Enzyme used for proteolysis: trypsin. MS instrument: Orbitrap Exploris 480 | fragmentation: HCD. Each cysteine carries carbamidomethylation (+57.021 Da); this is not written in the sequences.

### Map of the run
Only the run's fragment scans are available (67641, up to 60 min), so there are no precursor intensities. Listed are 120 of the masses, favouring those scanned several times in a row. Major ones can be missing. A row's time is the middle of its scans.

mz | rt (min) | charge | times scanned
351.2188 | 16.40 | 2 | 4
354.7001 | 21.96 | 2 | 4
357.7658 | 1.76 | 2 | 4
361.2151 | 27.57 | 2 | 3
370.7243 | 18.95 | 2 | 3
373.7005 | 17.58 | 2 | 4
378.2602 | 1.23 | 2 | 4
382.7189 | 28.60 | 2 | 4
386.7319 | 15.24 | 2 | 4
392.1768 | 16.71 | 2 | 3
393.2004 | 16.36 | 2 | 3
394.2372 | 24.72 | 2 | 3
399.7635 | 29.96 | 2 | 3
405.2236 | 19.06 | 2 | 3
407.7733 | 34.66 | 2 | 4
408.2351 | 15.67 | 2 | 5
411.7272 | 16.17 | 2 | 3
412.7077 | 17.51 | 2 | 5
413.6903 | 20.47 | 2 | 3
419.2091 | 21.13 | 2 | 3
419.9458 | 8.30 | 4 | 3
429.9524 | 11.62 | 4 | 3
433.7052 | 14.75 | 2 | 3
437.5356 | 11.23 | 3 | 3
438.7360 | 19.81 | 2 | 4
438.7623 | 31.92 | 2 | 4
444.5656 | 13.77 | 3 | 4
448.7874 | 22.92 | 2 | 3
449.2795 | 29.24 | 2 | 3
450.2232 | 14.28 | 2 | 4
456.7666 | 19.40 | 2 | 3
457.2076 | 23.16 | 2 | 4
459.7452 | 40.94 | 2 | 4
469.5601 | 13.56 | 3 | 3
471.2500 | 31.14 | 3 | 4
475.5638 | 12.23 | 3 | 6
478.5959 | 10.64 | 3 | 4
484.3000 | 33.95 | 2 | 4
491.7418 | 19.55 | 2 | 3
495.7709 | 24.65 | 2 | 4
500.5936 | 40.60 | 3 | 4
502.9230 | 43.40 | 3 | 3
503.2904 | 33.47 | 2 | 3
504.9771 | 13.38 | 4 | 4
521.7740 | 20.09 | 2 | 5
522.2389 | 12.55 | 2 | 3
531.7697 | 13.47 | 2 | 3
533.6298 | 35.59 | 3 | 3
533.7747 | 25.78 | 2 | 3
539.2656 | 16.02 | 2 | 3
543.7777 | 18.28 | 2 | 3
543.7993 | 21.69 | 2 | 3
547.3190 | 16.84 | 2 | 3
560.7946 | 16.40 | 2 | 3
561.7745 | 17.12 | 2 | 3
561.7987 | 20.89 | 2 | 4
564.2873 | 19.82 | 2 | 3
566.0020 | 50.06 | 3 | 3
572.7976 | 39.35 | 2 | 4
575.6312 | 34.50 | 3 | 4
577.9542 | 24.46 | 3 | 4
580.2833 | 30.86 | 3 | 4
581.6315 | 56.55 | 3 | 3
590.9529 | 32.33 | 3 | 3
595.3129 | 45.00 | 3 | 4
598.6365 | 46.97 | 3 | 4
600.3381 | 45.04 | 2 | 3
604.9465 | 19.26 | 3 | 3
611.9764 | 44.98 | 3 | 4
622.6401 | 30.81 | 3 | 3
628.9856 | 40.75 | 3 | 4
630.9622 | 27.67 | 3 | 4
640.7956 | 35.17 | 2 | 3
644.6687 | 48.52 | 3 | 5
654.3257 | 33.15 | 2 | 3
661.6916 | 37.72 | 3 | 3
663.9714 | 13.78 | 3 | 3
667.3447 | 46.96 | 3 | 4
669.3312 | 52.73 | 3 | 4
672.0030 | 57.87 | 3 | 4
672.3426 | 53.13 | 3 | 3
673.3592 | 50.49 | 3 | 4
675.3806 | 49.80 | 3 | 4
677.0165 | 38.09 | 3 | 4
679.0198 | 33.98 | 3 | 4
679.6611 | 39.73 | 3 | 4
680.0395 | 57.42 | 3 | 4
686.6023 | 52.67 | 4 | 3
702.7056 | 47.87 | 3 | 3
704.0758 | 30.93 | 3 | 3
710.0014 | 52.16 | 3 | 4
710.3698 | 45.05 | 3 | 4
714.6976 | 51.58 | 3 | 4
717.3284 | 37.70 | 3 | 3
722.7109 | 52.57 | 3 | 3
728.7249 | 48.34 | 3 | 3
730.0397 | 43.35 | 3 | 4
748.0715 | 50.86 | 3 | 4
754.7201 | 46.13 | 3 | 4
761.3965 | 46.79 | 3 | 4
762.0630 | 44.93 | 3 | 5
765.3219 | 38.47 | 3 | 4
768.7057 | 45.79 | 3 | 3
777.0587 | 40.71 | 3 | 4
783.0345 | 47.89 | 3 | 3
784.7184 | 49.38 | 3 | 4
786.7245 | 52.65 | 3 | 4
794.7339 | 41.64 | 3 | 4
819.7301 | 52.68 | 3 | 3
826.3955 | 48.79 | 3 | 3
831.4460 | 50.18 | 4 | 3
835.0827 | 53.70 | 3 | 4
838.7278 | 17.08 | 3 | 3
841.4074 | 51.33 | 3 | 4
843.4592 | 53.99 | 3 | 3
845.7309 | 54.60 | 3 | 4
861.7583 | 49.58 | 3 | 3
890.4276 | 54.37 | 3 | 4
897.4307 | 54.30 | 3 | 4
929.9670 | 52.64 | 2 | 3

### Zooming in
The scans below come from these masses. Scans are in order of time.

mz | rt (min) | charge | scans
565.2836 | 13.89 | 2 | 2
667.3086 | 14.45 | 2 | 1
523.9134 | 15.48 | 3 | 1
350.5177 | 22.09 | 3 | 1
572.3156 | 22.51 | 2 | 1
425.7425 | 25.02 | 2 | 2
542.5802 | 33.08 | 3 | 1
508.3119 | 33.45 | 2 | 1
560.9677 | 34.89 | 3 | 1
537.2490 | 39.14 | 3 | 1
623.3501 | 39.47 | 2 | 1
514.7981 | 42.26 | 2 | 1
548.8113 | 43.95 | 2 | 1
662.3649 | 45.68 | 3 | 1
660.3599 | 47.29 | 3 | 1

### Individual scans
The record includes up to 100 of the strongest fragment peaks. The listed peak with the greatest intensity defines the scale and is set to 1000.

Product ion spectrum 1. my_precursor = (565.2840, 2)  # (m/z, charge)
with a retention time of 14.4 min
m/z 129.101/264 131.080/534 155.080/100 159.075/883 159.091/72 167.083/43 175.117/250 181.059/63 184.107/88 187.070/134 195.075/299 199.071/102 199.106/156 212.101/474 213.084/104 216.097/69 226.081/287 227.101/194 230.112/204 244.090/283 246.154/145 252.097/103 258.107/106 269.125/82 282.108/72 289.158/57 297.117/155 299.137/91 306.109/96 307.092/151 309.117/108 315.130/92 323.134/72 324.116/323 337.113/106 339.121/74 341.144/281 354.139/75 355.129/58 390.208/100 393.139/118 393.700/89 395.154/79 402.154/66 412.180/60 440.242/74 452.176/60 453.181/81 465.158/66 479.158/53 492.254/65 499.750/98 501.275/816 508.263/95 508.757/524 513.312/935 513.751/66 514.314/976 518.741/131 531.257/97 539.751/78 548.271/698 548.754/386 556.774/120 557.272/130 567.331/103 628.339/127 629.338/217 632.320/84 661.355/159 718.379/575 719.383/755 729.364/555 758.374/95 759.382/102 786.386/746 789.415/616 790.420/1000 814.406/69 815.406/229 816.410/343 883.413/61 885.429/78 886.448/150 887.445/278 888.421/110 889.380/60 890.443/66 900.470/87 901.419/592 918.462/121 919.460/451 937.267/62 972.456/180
Proposed peptide: NPEAGLGTTNR
Match confidence: 0.99
Lower-ranked matches: n/a
Peak annotations: 175.117 y1 | 289.158 y2 | 390.208 y3 | 548.271 y5 | 661.355 y6 | 718.379 y7 | 789.415 y8 | 918.462 y9 | 508.263 y10 2+ | 212.101 b2 | 341.144 b3 | 412.180 b4 | 499.750 y10-NH3 2+ | 195.075 b2-NH3 | 323.134 b3-H2O | 324.116 b3-NH3 | 395.154 b4-NH3 | 452.176 b5-NH3 | 184.107 a2 | 258.107 int(EAG)

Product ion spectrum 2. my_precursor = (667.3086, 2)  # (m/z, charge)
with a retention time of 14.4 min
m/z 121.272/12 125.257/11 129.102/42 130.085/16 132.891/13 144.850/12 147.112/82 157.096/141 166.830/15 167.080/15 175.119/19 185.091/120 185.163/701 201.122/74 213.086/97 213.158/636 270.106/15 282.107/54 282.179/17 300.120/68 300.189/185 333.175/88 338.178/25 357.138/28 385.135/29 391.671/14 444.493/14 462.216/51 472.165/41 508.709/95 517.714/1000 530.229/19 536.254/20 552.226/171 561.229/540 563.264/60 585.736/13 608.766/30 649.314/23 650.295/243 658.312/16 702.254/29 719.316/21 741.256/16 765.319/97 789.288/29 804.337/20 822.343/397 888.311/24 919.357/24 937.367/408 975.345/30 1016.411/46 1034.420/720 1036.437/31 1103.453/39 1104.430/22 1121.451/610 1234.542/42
Proposed peptide: VLSPDGN[+0.9840]STEGEK
Match confidence: 0.99
Lower-ranked matches: n/a
Peak annotations: 147.112 y1 | 333.175 y3 | 462.216 y4 | 563.264 y5 | 650.295 y6 | 765.319 y7 | 822.343 y8 | 937.367 y9 | 1034.420 y10 | 517.714 y10 2+ | 1121.451 y11 | 561.229 y11 2+ | 1234.542 y12 | 213.158 b2 | 300.189 b3 | 129.102 y1-H2O | 130.085 y1-NH3 | 804.337 y8-H2O | 919.357 y9-H2O | 1016.411 y10-H2O | 508.709 y10-H2O 2+ | 1104.430 y11-NH3 | 552.226 y11-H2O 2+ | 608.766 y12-H2O 2+ | 282.179 b3-H2O | 185.163 a2 | 157.096 int(SP-CO) | 167.080 int(SP-H2O) | 185.091 int(SP) | 201.122 int(LS) | 213.086 int(PD) | 270.106 int(PDG) | 357.138 int(SPDG) | 385.135 int(PDGN[+0.9840]) | 472.165 int(PDGN[+0.9840]S)

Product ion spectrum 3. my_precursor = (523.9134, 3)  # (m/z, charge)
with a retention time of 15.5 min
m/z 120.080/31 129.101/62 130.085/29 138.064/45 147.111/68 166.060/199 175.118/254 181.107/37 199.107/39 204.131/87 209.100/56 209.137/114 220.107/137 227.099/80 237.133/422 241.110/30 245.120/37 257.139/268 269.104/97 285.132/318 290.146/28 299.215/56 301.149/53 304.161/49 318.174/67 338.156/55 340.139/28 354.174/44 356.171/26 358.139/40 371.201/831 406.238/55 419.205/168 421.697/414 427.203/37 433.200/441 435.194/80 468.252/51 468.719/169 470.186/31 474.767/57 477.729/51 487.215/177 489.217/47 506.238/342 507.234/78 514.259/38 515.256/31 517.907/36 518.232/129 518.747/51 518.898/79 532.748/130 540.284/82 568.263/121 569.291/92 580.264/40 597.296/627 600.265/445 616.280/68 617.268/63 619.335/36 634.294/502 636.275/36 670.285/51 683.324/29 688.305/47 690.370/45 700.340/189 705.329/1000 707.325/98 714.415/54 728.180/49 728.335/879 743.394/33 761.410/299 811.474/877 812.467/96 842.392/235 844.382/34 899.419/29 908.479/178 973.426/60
Proposed peptide: RVDPEMHAQAMER
Match confidence: 0.99
Lower-ranked matches: n/a
Peak annotations: 175.118 y1 | 304.161 y2 | 435.194 y3 | 506.238 y4 | 634.294 y5 | 705.329 y6 | 842.392 y7 | 421.697 y7 2+ | 973.426 y8 | 487.215 y8 2+ | 600.265 y10 2+ | 371.201 b3 | 468.252 b4 | 597.296 b5 | 728.335 b6 | 433.200 b7 2+ | 468.719 b8 2+ | 532.748 b9 2+ | 568.263 b10 2+ | 209.100 y3-H2O 2+ | 616.280 y5-H2O | 617.268 y5-NH3 | 688.305 y6-NH3 | 120.080 b2-NH3 2+ | 354.174 b3-NH3 | 580.264 b5-NH3 | 290.146 b5-H2O 2+ | 700.340 a6 | 517.907 precursor-H2O 3+ | 518.232 precursor-NH3 3+ | 199.107 int(PE-CO) | 227.099 int(PE) | 241.110 int(MH-CO) | 269.104 int(MH) | 340.139 int(MHA) | 358.139 int(PEM)

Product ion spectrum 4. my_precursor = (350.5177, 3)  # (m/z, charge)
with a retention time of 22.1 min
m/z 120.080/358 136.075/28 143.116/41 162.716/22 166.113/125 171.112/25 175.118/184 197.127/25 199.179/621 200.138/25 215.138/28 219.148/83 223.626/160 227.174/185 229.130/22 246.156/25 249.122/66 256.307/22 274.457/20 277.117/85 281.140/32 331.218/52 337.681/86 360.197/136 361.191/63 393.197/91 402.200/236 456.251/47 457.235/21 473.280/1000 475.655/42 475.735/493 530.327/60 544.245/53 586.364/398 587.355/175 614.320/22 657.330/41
Proposed peptide: VFELDDRR
Match confidence: 0.99
Lower-ranked matches: n/a
Peak annotations: 175.118 y1 | 331.218 y2 | 166.113 y2 2+ | 223.626 y3 2+ | 281.140 y4 2+ | 337.681 y5 2+ | 402.200 y6 2+ | 475.735 y7 2+ | 544.245 y4-NH3 | 657.330 y5-NH3 | 393.197 y6-H2O 2+ | 229.130 b2-H2O | 219.148 a2 | 120.080 Imm-F

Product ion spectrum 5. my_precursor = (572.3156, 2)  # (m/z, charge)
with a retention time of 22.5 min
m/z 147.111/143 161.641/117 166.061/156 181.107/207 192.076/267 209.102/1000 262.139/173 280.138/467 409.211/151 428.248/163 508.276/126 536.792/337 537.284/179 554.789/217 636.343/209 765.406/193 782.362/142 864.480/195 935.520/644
Proposed peptide: AHAVSAVVFDK
Match confidence: 0.90
Lower-ranked matches: n/a
Peak annotations: 147.111 y1 | 262.139 y2 | 409.211 y3 | 508.276 y4 | 765.406 y7 | 864.480 y8 | 935.520 y9 | 536.792 y10 2+ | 209.102 b2 | 280.138 b3 | 537.284 b6 | 636.343 b7 | 181.107 a2

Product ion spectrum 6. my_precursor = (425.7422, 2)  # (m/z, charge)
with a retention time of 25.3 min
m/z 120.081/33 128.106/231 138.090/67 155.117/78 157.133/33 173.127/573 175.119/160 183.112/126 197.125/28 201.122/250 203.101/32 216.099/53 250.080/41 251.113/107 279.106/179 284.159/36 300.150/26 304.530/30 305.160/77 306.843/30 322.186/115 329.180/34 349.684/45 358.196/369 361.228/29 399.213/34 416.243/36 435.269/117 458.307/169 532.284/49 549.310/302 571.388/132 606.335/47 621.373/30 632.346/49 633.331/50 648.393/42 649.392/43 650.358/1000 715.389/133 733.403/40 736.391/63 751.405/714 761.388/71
Proposed peptide: VTTNIFR
Match confidence: 0.98
Lower-ranked matches: n/a
Peak annotations: 175.119 y1 | 322.186 y2 | 435.269 y3 | 549.310 y4 | 650.358 y5 | 751.405 y6 | 201.122 b2 | 305.160 y2-NH3 | 532.284 y4-NH3 | 632.346 y5-H2O | 633.331 y5-NH3 | 183.112 b2-H2O | 284.159 b3-H2O | 173.127 a2 | 203.101 int(TT) | 216.099 int(TN) | 329.180 int(TNI) | 120.081 Imm-F

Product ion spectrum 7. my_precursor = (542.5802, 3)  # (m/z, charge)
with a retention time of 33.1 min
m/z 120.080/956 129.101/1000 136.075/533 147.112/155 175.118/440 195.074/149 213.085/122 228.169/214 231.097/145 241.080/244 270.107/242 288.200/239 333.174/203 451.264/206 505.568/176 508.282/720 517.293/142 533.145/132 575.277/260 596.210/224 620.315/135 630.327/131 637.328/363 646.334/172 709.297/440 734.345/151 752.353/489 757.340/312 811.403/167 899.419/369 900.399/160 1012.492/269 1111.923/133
Proposed peptide: EEAM[+15.9949]HLFDEGYIR
Match confidence: 0.99
Lower-ranked matches: n/a
Peak annotations: 175.118 y1 | 288.200 y2 | 451.264 y3 | 508.282 y4 | 637.328 y5 | 752.353 y6 | 899.419 y7 | 1012.492 y8 | 575.277 y9 2+ | 734.345 y6-H2O | 241.080 b2-H2O | 596.210 b5-H2O | 709.297 b6-H2O | 231.097 a2 | 120.080 Imm-F | 136.075 Imm-Y

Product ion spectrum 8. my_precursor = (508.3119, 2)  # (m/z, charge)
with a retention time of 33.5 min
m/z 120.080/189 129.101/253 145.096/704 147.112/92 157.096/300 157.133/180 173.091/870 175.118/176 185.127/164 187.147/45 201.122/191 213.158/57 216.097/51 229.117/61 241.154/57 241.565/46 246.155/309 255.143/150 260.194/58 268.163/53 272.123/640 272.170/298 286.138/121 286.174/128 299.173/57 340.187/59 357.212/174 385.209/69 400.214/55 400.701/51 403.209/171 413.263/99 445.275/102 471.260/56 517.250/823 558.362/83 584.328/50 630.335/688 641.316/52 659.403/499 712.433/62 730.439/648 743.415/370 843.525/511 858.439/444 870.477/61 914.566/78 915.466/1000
Proposed peptide: TALATLNALK
Match confidence: 0.99
Lower-ranked matches: n/a
Peak annotations: 147.112 y1 | 260.194 y2 | 445.275 y4 | 558.362 y5 | 659.403 y6 | 730.439 y7 | 843.525 y8 | 914.566 y9 | 173.091 b2 | 286.174 b3 | 357.212 b4 | 129.101 y1-H2O | 712.433 y7-H2O | 413.263 y8-H2O 2+ | 268.163 b3-H2O | 145.096 a2 | 400.214 int(ATLN)
Looks chimeric with: VGDLLNMPR, 2+, precursor 507.77. Ions: 157.096 b2 | 175.118 y1 | 272.123 b3 | 272.170 y2 | 385.209 b4 | 403.209 y3 | 517.250 y4 | 630.335 y5 | 743.415 y6 | 858.439 y7 | 915.466 y8

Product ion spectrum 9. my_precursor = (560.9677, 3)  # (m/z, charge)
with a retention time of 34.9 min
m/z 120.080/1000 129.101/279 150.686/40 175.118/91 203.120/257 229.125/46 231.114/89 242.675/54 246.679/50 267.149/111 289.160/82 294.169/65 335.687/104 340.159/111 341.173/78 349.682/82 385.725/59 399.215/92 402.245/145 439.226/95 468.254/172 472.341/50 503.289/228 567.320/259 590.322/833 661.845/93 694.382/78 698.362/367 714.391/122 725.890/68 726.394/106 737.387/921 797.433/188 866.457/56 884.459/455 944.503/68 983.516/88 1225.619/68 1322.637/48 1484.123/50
Proposed peptide: MVKPGGQVFFSTINR
Match confidence: 0.99
Lower-ranked matches: n/a
Peak annotations: 175.118 y1 | 289.160 y2 | 402.245 y3 | 503.289 y4 | 590.322 y5 | 737.387 y6 | 884.459 y7 | 983.516 y8 | 1225.619 y11 | 661.845 y12 2+ | 725.890 y13 2+ | 231.114 b2 | 698.362 b7 | 349.682 b7 2+ | 797.433 b8 | 399.215 b8 2+ | 944.503 b9 | 866.457 y7-H2O | 341.173 b7-NH3 2+ | 203.120 a2 | 340.159 int(PGGQ) | 439.226 int(PGGQV) | 120.080 Imm-F | 726.394 y13 2+ M+1

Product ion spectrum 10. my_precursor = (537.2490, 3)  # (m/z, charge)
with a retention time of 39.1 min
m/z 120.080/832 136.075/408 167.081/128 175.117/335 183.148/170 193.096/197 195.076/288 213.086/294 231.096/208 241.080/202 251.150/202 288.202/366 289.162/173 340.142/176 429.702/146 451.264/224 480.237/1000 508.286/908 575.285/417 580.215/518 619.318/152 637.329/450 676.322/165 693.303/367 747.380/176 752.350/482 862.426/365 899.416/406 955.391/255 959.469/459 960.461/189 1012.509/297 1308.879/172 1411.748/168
Relative to scan 7, the neutral mass is about 15.99 Da lighter. The peaks in common include scan 7's y2, y3, y4, y5, y6, y7, y8 and y9 2+.
Proposed peptide: EEAMHLFDEGYIR
Match confidence: 0.99
Lower-ranked matches: n/a
Peak annotations: 175.117 y1 | 288.202 y2 | 451.264 y3 | 508.286 y4 | 637.329 y5 | 752.350 y6 | 899.416 y7 | 1012.509 y8 | 575.285 y9 2+ | 676.322 y11 2+ | 619.318 y5-H2O | 241.080 b2-H2O | 580.215 b5-H2O | 693.303 b6-H2O | 955.391 b8-H2O | 231.096 a2 | 251.150 int(HL) | 340.142 int(AMH) | 120.080 Imm-F | 136.075 Imm-Y

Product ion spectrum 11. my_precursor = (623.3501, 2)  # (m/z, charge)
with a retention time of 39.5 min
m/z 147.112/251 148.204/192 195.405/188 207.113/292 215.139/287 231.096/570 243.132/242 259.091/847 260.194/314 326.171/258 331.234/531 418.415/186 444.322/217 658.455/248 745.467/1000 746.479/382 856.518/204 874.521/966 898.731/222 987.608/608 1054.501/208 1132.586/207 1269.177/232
Proposed peptide: EEIESTLLALK
Match confidence: 0.99
Lower-ranked matches: n/a
Peak annotations: 147.112 y1 | 260.194 y2 | 331.234 y3 | 444.322 y4 | 658.455 y6 | 745.467 y7 | 874.521 y8 | 987.608 y9 | 259.091 b2 | 856.518 y8-H2O | 231.096 a2 | 215.139 int(TL) | 243.132 int(EI)

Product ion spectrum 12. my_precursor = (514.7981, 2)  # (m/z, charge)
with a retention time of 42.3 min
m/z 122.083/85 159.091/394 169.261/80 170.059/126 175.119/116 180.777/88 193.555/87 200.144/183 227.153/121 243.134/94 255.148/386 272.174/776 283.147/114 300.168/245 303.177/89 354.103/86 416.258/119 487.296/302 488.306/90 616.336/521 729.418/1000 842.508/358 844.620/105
Proposed peptide: WLIEAIGAR
Match confidence: 0.99
Lower-ranked matches: n/a
Peak annotations: 175.119 y1 | 303.177 y3 | 416.258 y4 | 487.296 y5 | 616.336 y6 | 729.418 y7 | 842.508 y8 | 300.168 b2 | 272.174 a2 | 243.134 int(IE) | 159.091 Imm-W

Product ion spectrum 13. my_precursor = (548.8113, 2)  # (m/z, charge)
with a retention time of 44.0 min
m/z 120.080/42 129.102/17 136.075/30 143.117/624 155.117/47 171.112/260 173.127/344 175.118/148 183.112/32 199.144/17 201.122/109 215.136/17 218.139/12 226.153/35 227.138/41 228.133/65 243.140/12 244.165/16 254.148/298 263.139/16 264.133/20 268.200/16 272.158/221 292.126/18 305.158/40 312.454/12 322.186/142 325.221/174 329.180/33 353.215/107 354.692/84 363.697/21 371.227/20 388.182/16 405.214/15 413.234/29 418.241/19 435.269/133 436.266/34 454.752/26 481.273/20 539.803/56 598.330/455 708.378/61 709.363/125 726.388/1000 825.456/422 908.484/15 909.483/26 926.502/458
Proposed peptide: GLTVQYLFR
Match confidence: 0.99
Lower-ranked matches: n/a
Peak annotations: 175.118 y1 | 322.186 y2 | 435.269 y3 | 598.330 y4 | 726.388 y5 | 363.697 y5 2+ | 825.456 y6 | 413.234 y6 2+ | 926.502 y7 | 171.112 b2 | 272.158 b3 | 371.227 b4 | 305.158 y2-NH3 | 418.241 y3-NH3 | 709.363 y5-NH3 | 909.483 y7-NH3 | 454.752 y7-H2O 2+ | 254.148 b3-H2O | 353.215 b4-H2O | 481.273 b5-H2O | 143.117 a2 | 244.165 a3 | 539.803 precursor-H2O 2+ | 173.127 int(TV-CO) | 183.112 int(TV-H2O) | 201.122 int(TV) | 215.136 int(LT) | 228.133 int(VQ) | 264.133 int(QY-CO) | 292.126 int(QY) | 329.180 int(TVQ) | 120.080 Imm-F | 136.075 Imm-Y

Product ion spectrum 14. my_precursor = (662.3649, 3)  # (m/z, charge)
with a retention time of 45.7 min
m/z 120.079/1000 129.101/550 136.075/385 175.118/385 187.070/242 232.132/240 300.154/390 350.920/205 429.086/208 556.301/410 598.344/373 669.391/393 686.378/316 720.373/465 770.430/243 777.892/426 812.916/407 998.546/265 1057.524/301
Proposed peptide: GELVSKPYIDITLHLMR
Match confidence: 0.95
Lower-ranked matches: n/a
Peak annotations: 175.118 y1 | 556.301 y4 | 669.391 y5 | 770.430 y6 | 998.546 y8 | 686.378 y11 2+ | 187.070 b2 | 300.154 b3 | 136.075 Imm-Y

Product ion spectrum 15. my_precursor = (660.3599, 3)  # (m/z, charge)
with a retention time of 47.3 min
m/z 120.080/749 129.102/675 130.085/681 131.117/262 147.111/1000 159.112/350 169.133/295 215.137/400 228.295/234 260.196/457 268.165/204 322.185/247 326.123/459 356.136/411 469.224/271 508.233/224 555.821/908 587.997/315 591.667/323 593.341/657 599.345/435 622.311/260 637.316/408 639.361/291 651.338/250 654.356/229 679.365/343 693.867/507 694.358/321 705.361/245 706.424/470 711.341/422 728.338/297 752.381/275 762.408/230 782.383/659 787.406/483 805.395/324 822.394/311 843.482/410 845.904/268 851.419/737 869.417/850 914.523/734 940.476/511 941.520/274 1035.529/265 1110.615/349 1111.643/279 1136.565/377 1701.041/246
Proposed peptide: M[+15.9949]AHIELASPVAHIWFLK
Match confidence: 0.99
Lower-ranked matches: n/a
Peak annotations: 147.111 y1 | 260.196 y2 | 593.341 y4 | 706.424 y5 | 843.482 y6 | 914.523 y7 | 555.821 y9 2+ | 599.345 y10 2+ | 356.136 b3 | 469.224 b4 | 711.341 b6 | 782.383 b7 | 869.417 b8 | 1136.565 b11 | 637.316 b12 2+ | 693.867 b13 2+ | 129.102 y1-H2O | 130.085 y1-NH3 | 851.419 b8-H2O | 654.356 precursor-H2O 3+ | 268.165 int(PVA) | 322.185 int(AHI) | 120.080 Imm-F

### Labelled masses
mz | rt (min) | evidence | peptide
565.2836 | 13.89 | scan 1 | NPEAGLGTTNR
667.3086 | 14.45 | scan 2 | VLSPDGN[+0.9840]STEGEK
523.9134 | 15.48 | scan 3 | RVDPEMHAQAMER
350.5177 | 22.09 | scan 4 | VFELDDRR
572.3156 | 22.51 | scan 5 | AHAVSAVVFDK
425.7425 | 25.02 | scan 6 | VTTNIFR
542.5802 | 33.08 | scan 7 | EEAM[+15.9949]HLFDEGYIR
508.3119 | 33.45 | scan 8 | TALATLNALK
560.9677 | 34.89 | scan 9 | MVKPGGQVFFSTINR
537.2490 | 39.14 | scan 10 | EEAMHLFDEGYIR
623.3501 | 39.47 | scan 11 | EEIESTLLALK
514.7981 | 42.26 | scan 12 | WLIEAIGAR
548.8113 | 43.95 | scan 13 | GLTVQYLFR
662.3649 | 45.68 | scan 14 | GELVSKPYIDITLHLMR
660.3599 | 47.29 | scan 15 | M[+15.9949]AHIELASPVAHIWFLK